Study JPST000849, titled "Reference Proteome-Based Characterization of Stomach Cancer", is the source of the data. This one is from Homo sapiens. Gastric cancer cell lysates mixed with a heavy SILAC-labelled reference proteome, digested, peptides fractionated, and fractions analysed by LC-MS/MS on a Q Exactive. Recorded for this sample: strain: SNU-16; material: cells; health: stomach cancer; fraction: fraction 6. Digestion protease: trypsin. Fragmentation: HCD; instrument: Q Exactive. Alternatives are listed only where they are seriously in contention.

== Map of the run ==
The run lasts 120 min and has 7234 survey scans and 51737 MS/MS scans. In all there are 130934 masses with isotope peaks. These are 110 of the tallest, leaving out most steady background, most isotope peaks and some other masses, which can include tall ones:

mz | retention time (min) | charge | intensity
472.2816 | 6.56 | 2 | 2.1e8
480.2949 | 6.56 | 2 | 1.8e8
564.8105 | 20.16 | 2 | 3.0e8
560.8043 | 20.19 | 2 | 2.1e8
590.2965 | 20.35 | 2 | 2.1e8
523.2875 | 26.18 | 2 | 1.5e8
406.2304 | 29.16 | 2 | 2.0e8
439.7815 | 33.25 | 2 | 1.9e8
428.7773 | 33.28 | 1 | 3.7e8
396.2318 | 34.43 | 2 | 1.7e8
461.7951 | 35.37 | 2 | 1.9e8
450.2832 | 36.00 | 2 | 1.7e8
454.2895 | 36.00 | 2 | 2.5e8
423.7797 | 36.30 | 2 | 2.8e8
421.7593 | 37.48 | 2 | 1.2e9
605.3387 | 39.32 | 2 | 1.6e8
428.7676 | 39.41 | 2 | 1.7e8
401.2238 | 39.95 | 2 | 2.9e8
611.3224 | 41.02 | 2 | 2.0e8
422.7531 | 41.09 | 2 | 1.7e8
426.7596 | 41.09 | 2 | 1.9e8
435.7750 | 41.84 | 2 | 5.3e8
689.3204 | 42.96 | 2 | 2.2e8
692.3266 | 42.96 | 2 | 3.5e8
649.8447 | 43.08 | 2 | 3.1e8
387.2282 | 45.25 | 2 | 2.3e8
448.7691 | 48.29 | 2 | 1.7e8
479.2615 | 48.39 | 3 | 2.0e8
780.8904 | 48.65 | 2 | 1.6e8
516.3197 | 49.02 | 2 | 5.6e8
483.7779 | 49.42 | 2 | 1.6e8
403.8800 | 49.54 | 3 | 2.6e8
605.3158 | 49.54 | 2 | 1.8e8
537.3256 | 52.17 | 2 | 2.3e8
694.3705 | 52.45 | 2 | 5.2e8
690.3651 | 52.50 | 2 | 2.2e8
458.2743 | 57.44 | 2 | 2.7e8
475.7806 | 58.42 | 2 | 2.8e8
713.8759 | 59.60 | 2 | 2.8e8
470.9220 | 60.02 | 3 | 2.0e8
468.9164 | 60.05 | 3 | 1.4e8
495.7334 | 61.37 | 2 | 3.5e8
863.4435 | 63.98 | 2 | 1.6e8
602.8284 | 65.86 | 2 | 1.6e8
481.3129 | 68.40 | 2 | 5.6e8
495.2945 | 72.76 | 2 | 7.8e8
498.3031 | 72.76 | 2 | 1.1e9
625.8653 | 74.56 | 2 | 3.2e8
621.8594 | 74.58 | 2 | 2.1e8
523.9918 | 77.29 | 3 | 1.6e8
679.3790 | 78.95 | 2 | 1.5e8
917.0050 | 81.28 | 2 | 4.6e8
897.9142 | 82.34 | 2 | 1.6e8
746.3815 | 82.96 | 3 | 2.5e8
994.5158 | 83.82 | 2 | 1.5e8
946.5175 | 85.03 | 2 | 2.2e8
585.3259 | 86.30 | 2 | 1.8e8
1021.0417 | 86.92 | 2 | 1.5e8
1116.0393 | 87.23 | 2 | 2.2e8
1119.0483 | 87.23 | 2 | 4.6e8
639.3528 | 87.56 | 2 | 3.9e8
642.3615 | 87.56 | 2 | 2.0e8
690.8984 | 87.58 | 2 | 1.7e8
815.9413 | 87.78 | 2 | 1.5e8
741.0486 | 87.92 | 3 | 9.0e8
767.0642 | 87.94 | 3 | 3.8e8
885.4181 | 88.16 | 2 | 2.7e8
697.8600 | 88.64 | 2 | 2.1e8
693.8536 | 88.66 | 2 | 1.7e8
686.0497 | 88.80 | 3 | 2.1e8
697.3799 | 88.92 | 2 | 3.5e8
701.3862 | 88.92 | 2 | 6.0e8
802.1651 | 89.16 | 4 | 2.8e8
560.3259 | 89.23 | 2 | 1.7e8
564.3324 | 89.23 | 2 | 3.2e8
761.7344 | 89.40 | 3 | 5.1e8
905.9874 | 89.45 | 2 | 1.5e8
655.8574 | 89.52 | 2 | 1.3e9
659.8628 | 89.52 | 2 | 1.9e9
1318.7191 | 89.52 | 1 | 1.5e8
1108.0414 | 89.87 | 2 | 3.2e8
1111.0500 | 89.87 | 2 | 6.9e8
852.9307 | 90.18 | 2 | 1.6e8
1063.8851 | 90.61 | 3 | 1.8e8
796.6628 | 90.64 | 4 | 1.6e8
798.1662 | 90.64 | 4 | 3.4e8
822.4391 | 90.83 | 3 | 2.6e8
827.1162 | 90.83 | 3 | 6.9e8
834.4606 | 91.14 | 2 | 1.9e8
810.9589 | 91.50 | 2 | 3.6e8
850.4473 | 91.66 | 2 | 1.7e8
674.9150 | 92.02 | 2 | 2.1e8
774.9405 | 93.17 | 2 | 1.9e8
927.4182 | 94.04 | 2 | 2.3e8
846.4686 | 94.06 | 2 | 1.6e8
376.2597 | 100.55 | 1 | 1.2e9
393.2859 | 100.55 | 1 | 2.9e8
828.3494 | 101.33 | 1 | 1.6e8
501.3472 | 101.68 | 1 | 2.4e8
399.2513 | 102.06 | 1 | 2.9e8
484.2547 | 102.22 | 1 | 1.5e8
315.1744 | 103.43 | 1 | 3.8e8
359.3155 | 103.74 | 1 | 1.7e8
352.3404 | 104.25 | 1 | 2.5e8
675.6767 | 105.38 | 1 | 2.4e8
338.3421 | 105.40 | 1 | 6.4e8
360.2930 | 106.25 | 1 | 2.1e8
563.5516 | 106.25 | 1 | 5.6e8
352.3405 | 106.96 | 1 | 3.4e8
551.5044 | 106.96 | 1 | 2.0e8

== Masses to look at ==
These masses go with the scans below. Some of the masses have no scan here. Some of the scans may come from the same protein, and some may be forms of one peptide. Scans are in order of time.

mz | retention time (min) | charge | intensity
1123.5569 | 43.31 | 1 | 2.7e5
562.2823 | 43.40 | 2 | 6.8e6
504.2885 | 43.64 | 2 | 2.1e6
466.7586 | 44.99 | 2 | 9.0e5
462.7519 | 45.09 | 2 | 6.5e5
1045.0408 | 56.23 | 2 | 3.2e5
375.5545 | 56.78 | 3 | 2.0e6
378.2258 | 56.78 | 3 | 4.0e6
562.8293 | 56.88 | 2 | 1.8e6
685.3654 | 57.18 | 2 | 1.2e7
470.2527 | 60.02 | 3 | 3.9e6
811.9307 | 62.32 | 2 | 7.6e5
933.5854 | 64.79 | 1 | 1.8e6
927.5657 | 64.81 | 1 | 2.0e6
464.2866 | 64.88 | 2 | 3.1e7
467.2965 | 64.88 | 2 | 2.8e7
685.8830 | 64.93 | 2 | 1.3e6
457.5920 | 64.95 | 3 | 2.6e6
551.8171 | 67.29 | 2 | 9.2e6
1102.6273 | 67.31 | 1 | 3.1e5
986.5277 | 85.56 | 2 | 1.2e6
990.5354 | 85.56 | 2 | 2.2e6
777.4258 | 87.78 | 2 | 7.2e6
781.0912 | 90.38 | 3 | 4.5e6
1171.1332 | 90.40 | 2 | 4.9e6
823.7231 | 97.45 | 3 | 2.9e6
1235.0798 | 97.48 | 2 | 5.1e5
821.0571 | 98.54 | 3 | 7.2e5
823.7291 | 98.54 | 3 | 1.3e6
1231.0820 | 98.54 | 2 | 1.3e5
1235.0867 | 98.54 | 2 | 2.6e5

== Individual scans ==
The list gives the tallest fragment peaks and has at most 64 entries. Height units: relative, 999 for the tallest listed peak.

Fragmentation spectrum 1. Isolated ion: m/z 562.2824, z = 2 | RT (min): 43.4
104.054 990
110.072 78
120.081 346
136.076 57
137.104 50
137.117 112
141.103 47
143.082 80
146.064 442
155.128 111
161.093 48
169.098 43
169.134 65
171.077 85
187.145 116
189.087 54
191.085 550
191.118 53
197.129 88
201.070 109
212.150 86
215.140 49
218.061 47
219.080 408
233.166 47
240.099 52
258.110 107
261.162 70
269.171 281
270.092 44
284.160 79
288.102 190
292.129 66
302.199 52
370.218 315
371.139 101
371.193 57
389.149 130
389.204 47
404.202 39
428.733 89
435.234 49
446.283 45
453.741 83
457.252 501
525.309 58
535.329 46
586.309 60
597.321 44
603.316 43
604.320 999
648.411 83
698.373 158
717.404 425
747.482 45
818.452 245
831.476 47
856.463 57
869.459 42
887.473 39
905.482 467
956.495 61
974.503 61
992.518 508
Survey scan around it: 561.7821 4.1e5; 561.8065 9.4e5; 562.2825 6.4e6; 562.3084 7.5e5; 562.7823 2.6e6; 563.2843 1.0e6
Marked peaks: y6 (604.320), M immonium (104.054), a2 (191.085), y10 (992.518), y5 (457.252), y9 (905.482), y7 (717.404), b2 (219.080), F immonium (120.081), y4 (370.218), y3 (269.171), y8 (818.452), b3-18 (288.102), b4-18 (389.149), internal TI-28 (187.145), y1-18 (137.117), y1 (155.128), b2-18 (201.070), internal TI-18 (197.129), y2 (212.150), internal ST-18 (171.077), internal IF (261.162), y10-18 (974.503), y6-18 (586.309), internal ST (189.087), internal TI (215.140), internal ST-28 (161.093), internal SSTI (389.204), internal IF-28 (233.166), y9-18 (887.473)
Best candidate: MSSTIFSTGGK[Label:13C(6)15N(2)] [firm]

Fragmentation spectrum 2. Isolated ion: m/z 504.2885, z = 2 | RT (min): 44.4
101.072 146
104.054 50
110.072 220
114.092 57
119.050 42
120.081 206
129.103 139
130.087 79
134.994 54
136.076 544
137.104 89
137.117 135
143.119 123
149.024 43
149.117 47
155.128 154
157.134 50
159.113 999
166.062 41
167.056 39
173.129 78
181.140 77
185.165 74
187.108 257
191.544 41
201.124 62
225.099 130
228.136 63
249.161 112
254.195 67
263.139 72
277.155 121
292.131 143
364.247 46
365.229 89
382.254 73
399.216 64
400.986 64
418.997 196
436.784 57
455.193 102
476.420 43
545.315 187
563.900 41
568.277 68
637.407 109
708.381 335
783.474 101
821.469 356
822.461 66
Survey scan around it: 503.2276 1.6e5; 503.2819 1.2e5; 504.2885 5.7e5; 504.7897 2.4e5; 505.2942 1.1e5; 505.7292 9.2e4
Marked peaks: a2 (159.113), Y immonium (136.076), y6 (821.469), y5 (708.381), b2 (187.108), y4 (545.315), y1 (155.128), Q immonium (101.072), internal YQ (292.131), y1-18 (137.117), internal IY (277.155), internal IY-28 (249.161), internal YYQ (455.193), y3-17 (365.229), y3 (382.254), internal IYYQ (568.277), y2 (254.195), internal QV (228.136)
Best candidate: SVIYYQVK[Label:13C(6)15N(2)] [firm]

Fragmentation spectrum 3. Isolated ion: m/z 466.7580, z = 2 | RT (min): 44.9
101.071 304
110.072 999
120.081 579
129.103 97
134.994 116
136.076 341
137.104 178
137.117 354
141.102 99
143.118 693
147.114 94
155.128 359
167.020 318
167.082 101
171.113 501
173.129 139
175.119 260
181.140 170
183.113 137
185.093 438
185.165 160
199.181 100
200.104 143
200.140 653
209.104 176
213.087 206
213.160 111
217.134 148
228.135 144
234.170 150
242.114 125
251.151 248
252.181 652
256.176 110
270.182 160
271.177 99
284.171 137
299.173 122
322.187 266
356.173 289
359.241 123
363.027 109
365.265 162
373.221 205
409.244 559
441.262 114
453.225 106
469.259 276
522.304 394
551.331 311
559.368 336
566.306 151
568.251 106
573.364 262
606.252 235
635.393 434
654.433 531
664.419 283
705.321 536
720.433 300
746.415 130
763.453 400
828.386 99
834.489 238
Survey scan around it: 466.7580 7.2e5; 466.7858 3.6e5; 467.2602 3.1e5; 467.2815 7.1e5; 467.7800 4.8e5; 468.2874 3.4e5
Marked peaks: H immonium (110.072), y2 (252.181), F immonium (120.081), y7^2 (409.244), a2 (185.093), y1 (155.128), y1-18 (137.117), y6 (720.433), internal FAH (356.173), internal FAHL (469.259), internal AHL (322.187), y5 (573.364), b2 (213.087), y3 (365.265), internal PFAHL (566.306), y2-18 (234.170), internal PFAH (453.225), b5 (568.251)
Best candidate: DPFAHLPK[Label:13C(6)15N(2)] [firm]

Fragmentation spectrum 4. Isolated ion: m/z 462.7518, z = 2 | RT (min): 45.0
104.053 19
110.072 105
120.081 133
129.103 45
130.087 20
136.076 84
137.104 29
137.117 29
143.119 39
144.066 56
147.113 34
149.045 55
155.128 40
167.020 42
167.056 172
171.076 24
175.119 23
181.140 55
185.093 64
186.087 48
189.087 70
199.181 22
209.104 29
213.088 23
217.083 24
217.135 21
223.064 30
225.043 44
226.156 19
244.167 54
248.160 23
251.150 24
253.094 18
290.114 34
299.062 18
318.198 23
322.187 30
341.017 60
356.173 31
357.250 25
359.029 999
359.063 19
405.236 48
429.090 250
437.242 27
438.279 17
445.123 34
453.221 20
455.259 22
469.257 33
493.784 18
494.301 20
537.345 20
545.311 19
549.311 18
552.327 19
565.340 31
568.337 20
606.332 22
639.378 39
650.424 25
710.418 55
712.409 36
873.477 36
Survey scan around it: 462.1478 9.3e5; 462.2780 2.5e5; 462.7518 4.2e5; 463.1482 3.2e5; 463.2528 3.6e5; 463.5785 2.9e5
Compared with scan 3, the neutral mass is about 8.01 Da lighter. The peaks in common include scan 3's b2. Shifted by that mass: that scan's y1 to 147.113, y2 to 244.167, y3 to 357.250, y5 to 565.340, y6 to 712.409.
Marked peaks: F immonium (120.081), H immonium (110.072), a2 (185.093), y2 (244.167), y7^2 (405.236), y1-18 (129.103), y6 (712.409), y1 (147.113), y5 (565.340), y3 (357.250), b2 (213.088), y4 (494.301), y1-17 (130.087), y2-18 (226.156)
Best candidate: DPFAHLPK [firm]

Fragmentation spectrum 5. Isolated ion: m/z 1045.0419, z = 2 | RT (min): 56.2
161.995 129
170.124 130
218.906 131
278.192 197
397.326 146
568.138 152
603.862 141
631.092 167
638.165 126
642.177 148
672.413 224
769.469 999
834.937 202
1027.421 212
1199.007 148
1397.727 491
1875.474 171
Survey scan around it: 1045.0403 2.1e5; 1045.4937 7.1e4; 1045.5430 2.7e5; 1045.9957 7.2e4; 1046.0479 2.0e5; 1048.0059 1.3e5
Marked peaks: y7 (769.469), y6 (672.413), y16^2 (834.937), y2 (278.192)
Best candidate: FSVSPSSPSSQQTPPPVTPR[Label:13C(6)] [good]

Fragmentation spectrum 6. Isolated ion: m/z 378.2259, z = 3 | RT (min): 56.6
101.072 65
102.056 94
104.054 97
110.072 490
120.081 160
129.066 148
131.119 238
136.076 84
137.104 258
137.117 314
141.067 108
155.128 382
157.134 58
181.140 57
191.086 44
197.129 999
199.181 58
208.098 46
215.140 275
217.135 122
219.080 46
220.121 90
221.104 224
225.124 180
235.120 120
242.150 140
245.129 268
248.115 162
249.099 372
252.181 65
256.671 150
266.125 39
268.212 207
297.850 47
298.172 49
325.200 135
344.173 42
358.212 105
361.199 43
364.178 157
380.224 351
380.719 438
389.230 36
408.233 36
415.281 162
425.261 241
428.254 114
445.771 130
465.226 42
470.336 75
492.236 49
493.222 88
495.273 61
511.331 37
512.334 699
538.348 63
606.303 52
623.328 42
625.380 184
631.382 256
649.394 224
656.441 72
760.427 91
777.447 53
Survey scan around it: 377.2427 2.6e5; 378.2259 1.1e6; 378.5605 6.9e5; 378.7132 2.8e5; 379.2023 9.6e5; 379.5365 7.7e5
Marked peaks: y4 (512.334), H immonium (110.072), y6-17^2 (380.719), y1 (155.128), y1-18 (137.117), a2 (215.140), y5 (649.394), y2 (268.212), b2-18 (225.124), y3 (415.281), F immonium (120.081), y4^2 (256.671), y5^2 (325.200), y7^2 (445.771), internal PFL (358.212), a1 (102.056), y6-17 (760.427), Q immonium (101.072), internal HPFL (495.273), y6 (777.447), y6^2 (389.230)
Best candidate: ELLQHPFLK[Label:13C(6)15N(2)] [firm]

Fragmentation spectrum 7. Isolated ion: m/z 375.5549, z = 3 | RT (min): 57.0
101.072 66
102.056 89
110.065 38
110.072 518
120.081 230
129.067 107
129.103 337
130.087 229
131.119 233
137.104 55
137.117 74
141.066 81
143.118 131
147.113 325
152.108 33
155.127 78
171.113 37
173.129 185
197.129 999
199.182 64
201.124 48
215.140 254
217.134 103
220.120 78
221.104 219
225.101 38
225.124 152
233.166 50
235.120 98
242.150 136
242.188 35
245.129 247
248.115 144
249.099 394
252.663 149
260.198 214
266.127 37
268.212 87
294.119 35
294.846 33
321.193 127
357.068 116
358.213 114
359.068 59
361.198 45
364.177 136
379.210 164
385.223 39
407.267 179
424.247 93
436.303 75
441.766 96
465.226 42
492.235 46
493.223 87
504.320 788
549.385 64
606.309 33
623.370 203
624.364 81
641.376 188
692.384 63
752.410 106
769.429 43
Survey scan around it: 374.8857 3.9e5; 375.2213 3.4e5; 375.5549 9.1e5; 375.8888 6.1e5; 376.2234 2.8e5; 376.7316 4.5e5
Against scan 6, the neutral mass is about 8.01 Da lighter. Shifted by that mass, divided by the ion's charge: scan 6's y1 to 147.113, y2 to 260.198, y3 to 407.267, y4 to 504.320, y4^2 to 252.663.
Marked peaks: y4 (504.320), H immonium (110.072), y1-18 (129.103), y1 (147.113), a2 (215.140), F immonium (120.081), y1-17 (130.087), y2 (260.198), y5 (641.376), y3 (407.267), internal LQH (379.210), b2-18 (225.124), y4^2 (252.663), y5^2 (321.193), internal PFL (358.213), y6-17 (752.410), y7^2 (441.766), a1 (102.056), Q immonium (101.072), y6^2 (385.223), y2-18 (242.188), y7^3 (294.846)
Best candidate: ELLQHPFLK [firm]

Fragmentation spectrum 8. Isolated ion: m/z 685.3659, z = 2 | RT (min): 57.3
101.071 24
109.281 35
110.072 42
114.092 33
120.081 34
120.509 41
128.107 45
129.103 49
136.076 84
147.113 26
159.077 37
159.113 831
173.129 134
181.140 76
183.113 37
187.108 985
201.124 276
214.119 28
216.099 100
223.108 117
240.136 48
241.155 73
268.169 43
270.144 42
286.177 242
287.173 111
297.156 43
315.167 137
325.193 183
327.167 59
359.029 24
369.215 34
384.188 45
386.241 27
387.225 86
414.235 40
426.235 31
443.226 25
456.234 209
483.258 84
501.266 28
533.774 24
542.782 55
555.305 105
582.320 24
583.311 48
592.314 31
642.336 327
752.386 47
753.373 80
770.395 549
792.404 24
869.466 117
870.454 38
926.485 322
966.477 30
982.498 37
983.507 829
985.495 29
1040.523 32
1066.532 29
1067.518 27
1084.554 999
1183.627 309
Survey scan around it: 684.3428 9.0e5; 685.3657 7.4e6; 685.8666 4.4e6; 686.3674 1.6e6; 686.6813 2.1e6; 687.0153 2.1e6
Marked peaks: y11 (1084.554), b2 (187.108), a2 (159.113), y10 (983.507), y7 (770.395), y6 (642.336), y9 (926.485), y12 (1183.627), internal VT (201.124), b3 (286.177), y4 (456.234), y3 (325.193), internal VQS (315.167), internal VT-28 (173.129), y8 (869.466), y5 (555.305), internal QS (216.099), b4 (387.225), b6-18 (483.258), y7-17 (753.373), y1 (181.140), y11^2 (542.782), y12-18^2 (583.311), y7-18 (752.386), y2 (268.169), internal VQS-18 (297.156), internal VQSV (414.235), internal TG (159.077), internal VT-18 (183.113), b4-18 (369.215), y12^2 (592.314), b5-18 (426.235), y10-17 (966.477), b6 (501.266), internal GGV (214.119), y11-17 (1067.518), Q immonium (101.071), y11-18^2 (533.774)
Best candidate: SVVTGGVQSVMGSR[Label:13C(6)] [firm]

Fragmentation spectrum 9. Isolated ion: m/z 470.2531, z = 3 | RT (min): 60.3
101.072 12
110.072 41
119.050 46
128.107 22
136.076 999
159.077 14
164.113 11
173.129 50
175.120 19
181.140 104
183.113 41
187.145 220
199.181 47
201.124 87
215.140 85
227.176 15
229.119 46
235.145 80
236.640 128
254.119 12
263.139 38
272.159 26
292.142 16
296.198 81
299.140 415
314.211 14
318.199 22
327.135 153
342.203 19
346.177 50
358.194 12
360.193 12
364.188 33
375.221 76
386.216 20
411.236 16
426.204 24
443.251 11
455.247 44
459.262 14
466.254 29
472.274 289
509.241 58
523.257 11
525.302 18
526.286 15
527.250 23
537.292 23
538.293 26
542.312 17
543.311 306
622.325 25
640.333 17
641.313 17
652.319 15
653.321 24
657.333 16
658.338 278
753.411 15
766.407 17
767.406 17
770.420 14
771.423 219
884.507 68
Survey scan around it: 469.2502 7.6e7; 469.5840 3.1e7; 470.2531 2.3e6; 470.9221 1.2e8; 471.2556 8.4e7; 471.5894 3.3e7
Marked peaks: b6 (543.311), b5 (472.274), b7 (658.338), b2 (201.124), a2 (173.129), b2-18 (183.113), internal TVA (272.159), y1 (175.120), b6-18 (525.302), b7-18 (640.333), Q immonium (101.072)
Best candidate: VTTVAADQSFTIR [good]

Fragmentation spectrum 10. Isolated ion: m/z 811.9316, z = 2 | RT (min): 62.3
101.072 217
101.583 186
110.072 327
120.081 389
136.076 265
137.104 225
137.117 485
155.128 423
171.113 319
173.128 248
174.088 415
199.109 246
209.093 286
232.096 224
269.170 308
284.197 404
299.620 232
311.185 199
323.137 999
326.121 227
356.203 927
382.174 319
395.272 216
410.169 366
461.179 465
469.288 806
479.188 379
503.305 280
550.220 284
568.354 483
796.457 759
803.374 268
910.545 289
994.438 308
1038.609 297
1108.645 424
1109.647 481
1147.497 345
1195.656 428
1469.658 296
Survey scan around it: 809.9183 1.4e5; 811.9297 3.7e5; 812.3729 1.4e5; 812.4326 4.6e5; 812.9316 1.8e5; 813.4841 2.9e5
Marked peaks: b3-18 (323.137), y3 (356.203), y4 (469.288), y7 (796.457), y1-18 (137.117), y5 (568.354), y10+i (1109.647), y10 (1108.645), y1 (155.128), b4-18 (410.169), y2 (269.170), b2-18 (209.093), a2 (199.109), Q immonium (101.072)
Best candidate: EPNSSAQIDIVISNK[Label:13C(6)15N(2)] [firm]

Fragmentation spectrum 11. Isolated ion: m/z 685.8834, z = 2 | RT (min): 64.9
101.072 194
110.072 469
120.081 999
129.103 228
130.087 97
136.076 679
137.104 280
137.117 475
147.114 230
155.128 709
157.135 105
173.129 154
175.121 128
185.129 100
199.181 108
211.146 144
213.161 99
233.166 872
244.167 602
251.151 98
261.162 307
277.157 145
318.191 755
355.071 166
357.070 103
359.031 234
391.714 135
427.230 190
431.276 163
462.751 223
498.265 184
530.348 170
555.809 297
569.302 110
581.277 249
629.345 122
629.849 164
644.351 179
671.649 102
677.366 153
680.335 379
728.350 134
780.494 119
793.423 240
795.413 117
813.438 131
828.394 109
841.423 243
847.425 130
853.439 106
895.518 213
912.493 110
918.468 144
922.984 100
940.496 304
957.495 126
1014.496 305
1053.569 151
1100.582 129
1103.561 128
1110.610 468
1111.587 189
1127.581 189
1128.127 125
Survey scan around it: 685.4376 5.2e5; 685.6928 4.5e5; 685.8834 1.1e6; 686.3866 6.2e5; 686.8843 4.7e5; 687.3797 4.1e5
Marked peaks: F immonium (120.081), a2 (233.166), y2 (318.191), y1 (155.128), Y immonium (136.076), y1-18 (137.117), H immonium (110.072), y9 (1110.610), b2 (261.162), b8 (940.496), y9^2 (555.809), b7 (841.423), y7 (895.518), Q immonium (101.072), y4 (530.348), y10^2+i (629.849), y3 (431.276), prec-17^2 (677.366), b9 (1053.569), internal IY (277.157), b6 (728.350), y10^2 (629.345), y6 (780.494), internal LV (213.161), internal HL (251.151)
Best candidate: LFSQDHLVIYK[Label:13C(6)15N(2)] [firm]

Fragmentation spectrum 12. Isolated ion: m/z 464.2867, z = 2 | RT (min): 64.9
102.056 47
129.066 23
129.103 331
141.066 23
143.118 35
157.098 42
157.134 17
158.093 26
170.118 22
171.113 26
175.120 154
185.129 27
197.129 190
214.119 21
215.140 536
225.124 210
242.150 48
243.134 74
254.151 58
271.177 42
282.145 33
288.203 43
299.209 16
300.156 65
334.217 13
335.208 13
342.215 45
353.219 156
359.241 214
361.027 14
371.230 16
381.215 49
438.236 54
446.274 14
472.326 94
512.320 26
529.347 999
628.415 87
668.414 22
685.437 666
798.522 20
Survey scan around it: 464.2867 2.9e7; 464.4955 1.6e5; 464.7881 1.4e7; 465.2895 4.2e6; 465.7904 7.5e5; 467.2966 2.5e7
Marked peaks: y5 (529.347), y7 (685.437), a2 (215.140), internal GV-28 (129.103), y3 (359.241), b2-18 (225.124), y1 (175.120), y4 (472.326), y6 (628.415), b2 (243.134), b3 (300.156), b5-18 (438.236), b4-18 (381.215), internal GIA (242.150), a1 (102.056), y3-17 (342.215), y2 (288.203), y2-17 (271.177), internal GV (157.098), internal LG-28 (143.118), b3-18 (282.145), internal IA (185.129), internal LG (171.113), y1-17 (158.093), y5-17 (512.320), y7-17 (668.414), internal GVG (214.119), y8 (798.522), internal IA-28 (157.134)
Best candidate: ELGVGIALR [firm]

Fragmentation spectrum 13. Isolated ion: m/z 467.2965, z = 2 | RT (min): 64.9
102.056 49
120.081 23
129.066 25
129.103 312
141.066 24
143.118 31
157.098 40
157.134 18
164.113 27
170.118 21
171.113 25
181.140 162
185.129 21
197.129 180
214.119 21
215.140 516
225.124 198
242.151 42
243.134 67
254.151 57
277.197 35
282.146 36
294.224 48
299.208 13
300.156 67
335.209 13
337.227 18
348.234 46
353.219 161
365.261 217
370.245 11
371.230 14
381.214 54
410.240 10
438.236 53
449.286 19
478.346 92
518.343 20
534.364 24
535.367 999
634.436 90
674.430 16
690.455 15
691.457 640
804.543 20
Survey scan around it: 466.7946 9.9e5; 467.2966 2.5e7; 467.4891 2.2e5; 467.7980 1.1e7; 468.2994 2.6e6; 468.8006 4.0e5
Relative to scan 12, the neutral mass is about 6.02 Da heavier. The peaks in common include scan 12's b2 and b3. Moved by the same mass: that scan's y1 to 181.140, y2 to 294.224, y3 to 365.261, y4 to 478.346, y5 to 535.367.
Marked peaks: y5 (535.367), y7 (691.457), a2 (215.140), internal GV-28 (129.103), y3 (365.261), b2-18 (225.124), y1 (181.140), y4 (478.346), y6 (634.436), b2 (243.134), b3 (300.156), b4-18 (381.214), b5-18 (438.236), a1 (102.056), y2 (294.224), y3-17 (348.234), internal GIA (242.151), internal GV (157.098), b3-18 (282.146), y2-17 (277.197), internal LG-28 (143.118), y1-17 (164.113), internal LG (171.113), internal IA (185.129), internal GVG (214.119), y5-17 (518.343), y8 (804.543), internal IA-28 (157.134), y7-17 (674.430)
Best candidate: ELGVGIALR[Label:13C(6)] [firm]

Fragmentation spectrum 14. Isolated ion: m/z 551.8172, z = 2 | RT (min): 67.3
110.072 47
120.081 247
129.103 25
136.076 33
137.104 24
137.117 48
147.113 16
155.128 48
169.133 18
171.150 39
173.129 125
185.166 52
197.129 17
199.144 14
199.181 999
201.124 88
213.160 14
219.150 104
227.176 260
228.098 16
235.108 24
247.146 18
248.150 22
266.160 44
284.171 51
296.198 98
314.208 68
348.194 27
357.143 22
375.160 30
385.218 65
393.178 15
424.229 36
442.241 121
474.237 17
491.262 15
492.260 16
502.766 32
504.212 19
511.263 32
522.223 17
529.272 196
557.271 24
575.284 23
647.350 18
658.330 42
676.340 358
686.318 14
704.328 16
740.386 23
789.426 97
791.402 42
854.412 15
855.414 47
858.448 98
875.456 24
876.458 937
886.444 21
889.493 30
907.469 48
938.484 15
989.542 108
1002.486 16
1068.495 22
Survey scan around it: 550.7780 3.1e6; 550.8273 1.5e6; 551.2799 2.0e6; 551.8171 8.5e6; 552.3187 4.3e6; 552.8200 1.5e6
Marked peaks: a2 (199.181), y8 (876.458), y6 (676.340), b2 (227.176), F immonium (120.081), y5 (529.272), internal IS-28 (173.129), y4 (442.241), y9 (989.542), y8-18 (858.448), b3-18 (296.198), y7 (789.426), internal IS (201.124), b3 (314.208), y3 (385.218), y2 (284.171), y1 (155.128), y1-18 (137.117), y2-18 (266.160), y6-18 (658.330), y4-18 (424.229), y5-18 (511.263), internal SIF (348.194), internal FS (235.108), internal FSGT (393.178)
Best candidate: IISIFSGTEK[Label:13C(6)15N(2)] [firm]

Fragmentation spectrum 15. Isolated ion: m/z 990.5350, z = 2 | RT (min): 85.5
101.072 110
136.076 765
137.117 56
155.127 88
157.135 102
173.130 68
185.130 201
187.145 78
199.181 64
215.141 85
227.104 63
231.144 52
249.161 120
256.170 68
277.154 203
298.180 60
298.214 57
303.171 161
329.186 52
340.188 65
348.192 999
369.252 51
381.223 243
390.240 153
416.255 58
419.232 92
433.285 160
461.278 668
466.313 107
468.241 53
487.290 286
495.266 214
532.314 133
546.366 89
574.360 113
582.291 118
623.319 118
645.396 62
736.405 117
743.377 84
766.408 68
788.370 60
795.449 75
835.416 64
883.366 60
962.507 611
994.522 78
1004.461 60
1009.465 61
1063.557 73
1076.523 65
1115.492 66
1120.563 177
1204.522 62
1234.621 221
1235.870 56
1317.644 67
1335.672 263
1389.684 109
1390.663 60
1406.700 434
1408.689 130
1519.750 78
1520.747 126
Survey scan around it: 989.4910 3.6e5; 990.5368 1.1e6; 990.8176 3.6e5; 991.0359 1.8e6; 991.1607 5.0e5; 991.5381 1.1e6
Marked peaks: b3 (348.192), Y immonium (136.076), b4 (461.278), y8 (962.507), y13 (1406.700), y12 (1335.672), y3 (381.223), y11 (1234.621), y4 (495.266), internal LY (277.154), b2 (185.130), y10 (1120.563), a4 (433.285), internal LYL (390.240), internal LY-28 (249.161), internal PELQN (582.291), y5 (623.319), y6 (736.405), b5 (574.360), Q immonium (101.072), y13-17 (1389.684), a2 (157.135), a5 (546.366), y1 (155.127), y9 (1063.557), y12-18 (1317.644), internal PEL (340.188), internal PE (227.104), b6 (645.396), internal LIA (298.214), y1-18 (137.117)
Best candidate: ALYLIATNGTPELQNPEK[Label:13C(6)15N(2)] [firm]

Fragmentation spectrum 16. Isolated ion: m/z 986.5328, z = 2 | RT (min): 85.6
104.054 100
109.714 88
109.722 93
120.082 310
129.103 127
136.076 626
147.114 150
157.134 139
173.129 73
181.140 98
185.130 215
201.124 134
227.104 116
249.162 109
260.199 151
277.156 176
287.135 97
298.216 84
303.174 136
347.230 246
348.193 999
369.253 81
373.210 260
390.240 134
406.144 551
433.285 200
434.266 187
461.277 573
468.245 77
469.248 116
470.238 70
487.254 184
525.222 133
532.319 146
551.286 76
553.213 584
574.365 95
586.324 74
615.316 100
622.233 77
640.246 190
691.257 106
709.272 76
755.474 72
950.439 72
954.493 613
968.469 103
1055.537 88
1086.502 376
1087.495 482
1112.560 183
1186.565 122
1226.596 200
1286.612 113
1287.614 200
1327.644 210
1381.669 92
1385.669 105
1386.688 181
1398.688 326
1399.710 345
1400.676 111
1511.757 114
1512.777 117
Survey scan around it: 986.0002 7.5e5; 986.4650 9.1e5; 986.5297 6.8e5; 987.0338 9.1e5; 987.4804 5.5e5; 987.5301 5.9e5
Compared with scan 15, this peptide measures about 8.00 Da lighter. Recurring here: scan 15's b2, b3, b4 and b5. Moved by the same mass: scan 15's y3 to 373.210, y4 to 487.254, y5 to 615.316, y8 to 954.493, y9 to 1055.537.
Marked peaks: b3 (348.193), Y immonium (136.076), y8 (954.493), b4 (461.277), y13 (1398.688), y3 (373.210), b2 (185.130), y12 (1327.644), a4 (433.285), y11 (1226.596), y4 (487.254), y10 (1112.560), internal LY (277.156), y1 (147.114), a2 (157.134), internal LYL (390.240), y1-18 (129.103), internal PE (227.104), y4-18 (469.248), y14 (1511.757), internal LY-28 (249.162), y5 (615.316), internal ATN (287.135), b5 (574.365), y13-17 (1381.669), y9 (1055.537), internal LIA (298.216), internal PELQ (468.245)
Best candidate: ALYLIATNGTPELQNPEK [good]

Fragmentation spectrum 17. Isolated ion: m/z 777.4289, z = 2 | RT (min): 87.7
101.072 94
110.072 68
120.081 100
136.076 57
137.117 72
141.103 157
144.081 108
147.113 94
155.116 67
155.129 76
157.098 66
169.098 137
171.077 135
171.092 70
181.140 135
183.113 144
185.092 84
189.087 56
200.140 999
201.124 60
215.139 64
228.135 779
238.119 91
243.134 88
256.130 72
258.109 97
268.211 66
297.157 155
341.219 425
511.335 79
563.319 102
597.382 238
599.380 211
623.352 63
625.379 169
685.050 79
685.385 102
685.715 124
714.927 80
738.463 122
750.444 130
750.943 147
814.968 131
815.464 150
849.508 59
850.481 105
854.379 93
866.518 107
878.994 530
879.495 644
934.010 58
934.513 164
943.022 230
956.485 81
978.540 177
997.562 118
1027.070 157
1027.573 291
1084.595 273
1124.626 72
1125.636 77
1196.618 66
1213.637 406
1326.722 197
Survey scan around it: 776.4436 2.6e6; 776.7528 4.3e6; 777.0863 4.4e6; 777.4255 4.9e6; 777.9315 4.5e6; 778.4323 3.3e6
Marked peaks: a2 (200.140), b2 (228.135), b3 (341.219), y11 (1213.637), y10 (1084.595), y12 (1326.722), y6 (625.379), y7 (738.463), y9 (997.562), y8 (866.518), Q immonium (101.072), y5 (511.335), y1 (155.129), y1-18 (137.117), y11-17 (1196.618), y2 (268.211)
Best candidate: NLIESMQINGSVLK[Label:13C(6)15N(2)] [firm]

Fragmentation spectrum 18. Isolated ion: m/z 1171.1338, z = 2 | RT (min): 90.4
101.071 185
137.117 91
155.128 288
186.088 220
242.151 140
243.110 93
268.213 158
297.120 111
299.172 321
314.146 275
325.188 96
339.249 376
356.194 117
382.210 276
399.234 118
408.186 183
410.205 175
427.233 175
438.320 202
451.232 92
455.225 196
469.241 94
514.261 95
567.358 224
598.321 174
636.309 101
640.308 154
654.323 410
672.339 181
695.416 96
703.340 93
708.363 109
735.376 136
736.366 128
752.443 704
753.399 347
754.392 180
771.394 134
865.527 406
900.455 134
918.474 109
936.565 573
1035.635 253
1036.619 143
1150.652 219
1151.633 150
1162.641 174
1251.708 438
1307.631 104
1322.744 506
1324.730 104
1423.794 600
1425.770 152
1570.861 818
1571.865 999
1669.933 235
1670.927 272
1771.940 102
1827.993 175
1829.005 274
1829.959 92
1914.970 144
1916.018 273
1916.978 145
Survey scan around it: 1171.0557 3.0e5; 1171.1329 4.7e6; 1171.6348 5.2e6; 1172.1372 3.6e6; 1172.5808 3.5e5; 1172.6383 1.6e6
Marked peaks: y15+i (1571.865), y15 (1570.861), y7 (752.443), y14 (1423.794), y9 (936.565), y13 (1322.744), y12 (1251.708), b8-18 (654.323), y8 (865.527), y3 (339.249), b9-18 (753.399), b3 (299.172), y1 (155.128), internal GQGA (314.146), y18+i (1829.005), y16+i (1670.927), y10 (1035.635), y16 (1669.933), y5 (567.358), internal GQ (186.088), y11 (1150.652), y4 (438.320), Q immonium (101.071), b8 (672.339), b5-17 (410.205), b5 (427.233), y18 (1827.993), y2 (268.213), internal ALG (242.151), b9 (771.394), b10-18 (900.455), a5 (399.234), b4 (356.194), b10 (918.474), y6 (695.416), b6 (514.261), internal GQG (243.110), y1-18 (137.117)
Best candidate: IGQGASGTVFTATDVALGQEVAIK[Label:13C(6)15N(2)] [firm]

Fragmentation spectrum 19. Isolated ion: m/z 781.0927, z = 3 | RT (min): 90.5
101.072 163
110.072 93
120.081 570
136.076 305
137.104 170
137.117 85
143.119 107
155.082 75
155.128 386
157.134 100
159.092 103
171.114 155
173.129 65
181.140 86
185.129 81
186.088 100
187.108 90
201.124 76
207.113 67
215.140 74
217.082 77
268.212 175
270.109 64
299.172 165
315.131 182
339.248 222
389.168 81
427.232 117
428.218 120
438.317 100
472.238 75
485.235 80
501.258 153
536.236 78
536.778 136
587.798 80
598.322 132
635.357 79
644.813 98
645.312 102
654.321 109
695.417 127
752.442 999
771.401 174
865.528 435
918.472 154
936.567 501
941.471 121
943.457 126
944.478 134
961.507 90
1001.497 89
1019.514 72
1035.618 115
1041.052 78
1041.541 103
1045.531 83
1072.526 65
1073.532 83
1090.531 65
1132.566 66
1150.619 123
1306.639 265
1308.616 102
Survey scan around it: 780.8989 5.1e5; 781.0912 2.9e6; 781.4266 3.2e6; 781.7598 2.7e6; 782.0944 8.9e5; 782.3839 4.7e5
Same neutral mass as scan 18, in a different charge state and at about the same time. Shared peaks include that scan's y1, y2, y3, y4, y6, y7, y8 and y9.
Marked peaks: y7 (752.442), F immonium (120.081), y9 (936.567), y8 (865.528), y1 (155.128), b14 (1306.639), y3 (339.248), internal GQE (315.131), y2 (268.212), b9 (771.401), b3 (299.172), Q immonium (101.072), b2 (171.114), b10 (918.472), y6 (695.417), internal LGQE (428.218), b5 (427.232), b8-18 (654.321), a2 (143.119), internal AL-28 (157.134), y4 (438.317), internal GQ (186.088), b11-18 (1001.497), y1-18 (137.117), b12-17 (1073.532), internal TATD (389.168), internal AL (185.129), internal TD (217.082), internal TV (201.124), b11 (1019.514), internal TV-28 (173.129)
Best candidate: IGQGASGTVFTATDVALGQEVAIK[Label:13C(6)15N(2)] [firm]

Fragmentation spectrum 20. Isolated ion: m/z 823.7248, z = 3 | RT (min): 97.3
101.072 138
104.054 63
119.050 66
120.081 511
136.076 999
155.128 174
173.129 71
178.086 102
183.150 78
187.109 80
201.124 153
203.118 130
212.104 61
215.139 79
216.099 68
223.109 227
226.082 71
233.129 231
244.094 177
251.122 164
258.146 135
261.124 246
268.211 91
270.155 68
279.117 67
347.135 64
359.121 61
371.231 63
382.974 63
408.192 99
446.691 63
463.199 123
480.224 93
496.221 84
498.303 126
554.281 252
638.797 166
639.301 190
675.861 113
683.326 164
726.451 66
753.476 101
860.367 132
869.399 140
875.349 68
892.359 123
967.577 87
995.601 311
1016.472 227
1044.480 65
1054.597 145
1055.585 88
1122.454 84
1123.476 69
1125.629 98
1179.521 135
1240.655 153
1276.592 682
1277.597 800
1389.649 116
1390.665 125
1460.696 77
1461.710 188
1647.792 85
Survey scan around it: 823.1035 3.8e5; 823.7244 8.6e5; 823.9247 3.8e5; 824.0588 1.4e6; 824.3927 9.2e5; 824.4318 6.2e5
Marked peaks: Y immonium (136.076), y9+i (1277.597), y9 (1276.592), F immonium (120.081), y4 (554.281), internal PY (261.124), internal PY-28 (233.129), a2 (223.109), y7 (1016.472), y9^2+i (639.301), internal NE (244.094), y1 (155.128), y9^2 (638.797), y5 (683.326), internal LS (201.124), y6 (869.399), y8 (1179.521), internal SVA (258.146), internal PYFWEH (860.367), b8-18 (892.359), internal FWE (463.199), y10 (1389.649), internal PYF (408.192), internal SV (187.109), internal TL (215.139), y11 (1460.696), internal LS-28 (173.129), internal NE-18 (226.082), internal NE-28 (216.099), y2 (270.155), y17-17^2 (1044.480), b3-18 (347.135), internal LSVA (371.231), internal NED (359.121)
Best candidate: YSNEDTLSVALPYFWEHFDK[Label:13C(6)15N(2)] [firm]

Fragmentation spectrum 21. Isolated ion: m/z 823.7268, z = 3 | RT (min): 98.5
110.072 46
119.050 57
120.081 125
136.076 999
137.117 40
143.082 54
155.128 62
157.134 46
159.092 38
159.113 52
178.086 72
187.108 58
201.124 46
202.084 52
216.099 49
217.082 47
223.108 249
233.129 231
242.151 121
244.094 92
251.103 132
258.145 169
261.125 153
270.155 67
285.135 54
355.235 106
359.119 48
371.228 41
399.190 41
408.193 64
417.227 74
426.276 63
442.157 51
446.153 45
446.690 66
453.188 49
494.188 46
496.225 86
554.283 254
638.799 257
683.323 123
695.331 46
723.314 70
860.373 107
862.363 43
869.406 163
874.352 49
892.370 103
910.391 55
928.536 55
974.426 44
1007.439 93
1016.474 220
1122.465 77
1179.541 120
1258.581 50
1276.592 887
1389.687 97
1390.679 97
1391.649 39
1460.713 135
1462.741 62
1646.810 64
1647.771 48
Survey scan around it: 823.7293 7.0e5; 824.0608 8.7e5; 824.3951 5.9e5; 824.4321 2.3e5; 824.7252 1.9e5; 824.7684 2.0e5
The same precursor as scan 20. Shared peaks include scan 20's y4, y5, y6, y7, y8, y9, y9^2 and y11.
Marked peaks: Y immonium (136.076), y9 (1276.592), y9^2 (638.799), y4 (554.283), a2 (223.108), internal PY-28 (233.129), y7 (1016.474), internal SVA (258.145), y6 (869.406), internal PY (261.125), y11 (1460.713), b2 (251.103), F immonium (120.081), y5 (683.323), y8 (1179.541), internal PYFWEH (860.373), b8-18 (892.370), y10+i (1390.679), y10 (1389.687), internal NE (244.094), y3 (417.227), internal PYFWE (723.314), y2 (270.155), y13 (1646.810), internal PYF (408.193), y1 (155.128), internal SV (187.108), b8 (910.391), internal HF (285.135), internal SV-28 (159.113), internal SN (202.084), y9-18 (1258.581), internal NE-28 (216.099), internal WEH (453.188), internal NED (359.119), internal DT (217.082), H immonium (110.072), b4 (494.188), internal LS (201.124), internal SNED (446.153), internal LSVA (371.228), y1-18 (137.117), W immonium (159.092)
Best candidate: YSNEDTLSVALPYFWEHFDK[Label:13C(6)15N(2)] [firm]

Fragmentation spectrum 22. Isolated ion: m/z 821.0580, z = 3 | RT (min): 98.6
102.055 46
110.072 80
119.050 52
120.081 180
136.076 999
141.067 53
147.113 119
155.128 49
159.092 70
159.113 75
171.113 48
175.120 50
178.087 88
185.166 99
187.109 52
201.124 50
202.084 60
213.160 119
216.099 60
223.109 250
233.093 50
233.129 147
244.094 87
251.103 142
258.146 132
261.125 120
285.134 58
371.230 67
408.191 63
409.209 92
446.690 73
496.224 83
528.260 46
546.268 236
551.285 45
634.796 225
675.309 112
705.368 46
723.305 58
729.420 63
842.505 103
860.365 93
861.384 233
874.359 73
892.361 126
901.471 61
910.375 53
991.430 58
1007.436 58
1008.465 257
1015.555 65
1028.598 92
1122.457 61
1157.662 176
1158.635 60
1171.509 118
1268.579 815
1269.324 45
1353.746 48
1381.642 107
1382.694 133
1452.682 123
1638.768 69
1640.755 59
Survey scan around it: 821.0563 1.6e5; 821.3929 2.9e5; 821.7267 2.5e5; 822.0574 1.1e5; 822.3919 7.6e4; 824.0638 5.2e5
Against scan 20, this peptide measures about 8.00 Da lighter. Shifted by that mass: that scan's y4 to 546.268, y6 to 861.384, y7 to 1008.465, y8 to 1171.509, y9 to 1268.579.
Marked peaks: Y immonium (136.076), y9 (1268.579), y7 (1008.465), a2 (223.109), y4 (546.268), y6 (861.384), y9^2 (634.796), F immonium (120.081), internal PY-28 (233.129), b2 (251.103), internal SVA (258.146), b8-18 (892.361), y11 (1452.682), internal PY (261.125), y1 (147.113), y8 (1171.509), y5 (675.309), y10 (1381.642), y3 (409.209), internal NE (244.094), y7-17^2 (496.224), H immonium (110.072), internal SV-28 (159.113), W immonium (159.092), y13 (1638.768), internal LSVA (371.230), internal PYF (408.191), internal SN (202.084), internal NE-28 (216.099), internal HF (285.134), b9-18 (991.430), b8 (910.375), internal SV (187.109), internal LS (201.124), b2-18 (233.093), internal VA (171.113), y4-18 (528.260), E immonium (102.055)
Best candidate: YSNEDTLSVALPYFWEHFDK [good]

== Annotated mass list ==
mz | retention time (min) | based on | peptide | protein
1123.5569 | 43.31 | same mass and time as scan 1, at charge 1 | MSSTIFSTGGK[Label:13C(6)15N(2)] | PAK2
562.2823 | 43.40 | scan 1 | MSSTIFSTGGK[Label:13C(6)15N(2)] | PAK2
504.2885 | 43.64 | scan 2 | SVIYYQVK[Label:13C(6)15N(2)] | DOCK1
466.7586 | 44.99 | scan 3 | DPFAHLPK[Label:13C(6)15N(2)] | EEF1G
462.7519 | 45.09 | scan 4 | DPFAHLPK | EEF1G
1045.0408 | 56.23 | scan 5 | FSVSPSSPSSQQTPPPVTPR[Label:13C(6)] | DOCK1
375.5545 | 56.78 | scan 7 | ELLQHPFLK | PAK2 (or a close relative)
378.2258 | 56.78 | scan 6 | ELLQHPFLK[Label:13C(6)15N(2)] | PAK2 (or a close relative)
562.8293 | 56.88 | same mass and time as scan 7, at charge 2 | ELLQHPFLK | PAK2 (or a close relative)
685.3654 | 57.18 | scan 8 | SVVTGGVQSVMGSR[Label:13C(6)] | PLIN3
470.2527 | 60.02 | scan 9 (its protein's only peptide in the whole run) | VTTVAADQSFTIR | EPHA1 (rests on one peptide)
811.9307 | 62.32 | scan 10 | EPNSSAQIDIVISNK[Label:13C(6)15N(2)] | GART
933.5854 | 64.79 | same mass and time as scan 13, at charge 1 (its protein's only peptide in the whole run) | ELGVGIALR[Label:13C(6)] | FABP5 (rests on one peptide)
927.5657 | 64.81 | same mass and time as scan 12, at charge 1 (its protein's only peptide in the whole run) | ELGVGIALR | FABP5 (rests on one peptide)
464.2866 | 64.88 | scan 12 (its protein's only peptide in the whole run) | ELGVGIALR | FABP5 (rests on one peptide)
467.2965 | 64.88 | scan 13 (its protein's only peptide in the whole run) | ELGVGIALR[Label:13C(6)] | FABP5 (rests on one peptide)
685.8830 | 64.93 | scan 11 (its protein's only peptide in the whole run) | LFSQDHLVIYK[Label:13C(6)15N(2)] | NUDT9 (rests on one peptide)
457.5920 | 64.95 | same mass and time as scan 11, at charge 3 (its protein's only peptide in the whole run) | LFSQDHLVIYK[Label:13C(6)15N(2)] | NUDT9 (rests on one peptide)
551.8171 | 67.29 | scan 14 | IISIFSGTEK[Label:13C(6)15N(2)] | PAK2
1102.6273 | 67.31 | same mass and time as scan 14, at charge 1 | IISIFSGTEK[Label:13C(6)15N(2)] | PAK2
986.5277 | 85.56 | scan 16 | ALYLIATNGTPELQNPEK | PAK2 (or a close relative)
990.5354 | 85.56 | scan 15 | ALYLIATNGTPELQNPEK[Label:13C(6)15N(2)] | PAK2 (or a close relative)
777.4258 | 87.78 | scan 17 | NLIESMQINGSVLK[Label:13C(6)15N(2)] | GART
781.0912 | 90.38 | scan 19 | IGQGASGTVFTATDVALGQEVAIK[Label:13C(6)15N(2)] | PAK2
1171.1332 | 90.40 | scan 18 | IGQGASGTVFTATDVALGQEVAIK[Label:13C(6)15N(2)] | PAK2
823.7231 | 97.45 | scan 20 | YSNEDTLSVALPYFWEHFDK[Label:13C(6)15N(2)] | EEF1G
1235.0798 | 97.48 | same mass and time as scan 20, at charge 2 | YSNEDTLSVALPYFWEHFDK[Label:13C(6)15N(2)] | EEF1G
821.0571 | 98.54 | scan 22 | YSNEDTLSVALPYFWEHFDK | EEF1G
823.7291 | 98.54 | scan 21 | YSNEDTLSVALPYFWEHFDK[Label:13C(6)15N(2)] | EEF1G
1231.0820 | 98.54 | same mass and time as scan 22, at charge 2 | YSNEDTLSVALPYFWEHFDK | EEF1G
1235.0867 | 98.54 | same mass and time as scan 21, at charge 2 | YSNEDTLSVALPYFWEHFDK[Label:13C(6)15N(2)] | EEF1G

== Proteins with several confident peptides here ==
- Scans 1, 6, 7, 14, 15, 16, 18 and 19: 5 peptides of Serine/threonine-protein kinase PAK 2 (PAK2, Q13177). These scans cover residues 18-28, 53-62, 255-278, 451-468 and 493-501 of its 524 residues. 2 of the peptides could also come from a close relative.
- Scans 2 and 5: 2 peptides of Dedicator of cytokinesis protein 1 (DOCK1, Q14185). These scans cover residues 480-487 and 1755-1774 of its 1865 residues.
- Scans 3, 4, 20, 21 and 22: 2 peptides of Elongation factor 1-gamma (EEF1G, P26641). These scans cover residues 278-285 and 297-316 of its 437 residues.
- Scans 10 and 17: 2 peptides of Trifunctional purine biosynthetic protein adenosine-3 (GART, P22102). These scans cover residues 780-793 and 830-844 of its 1010 residues.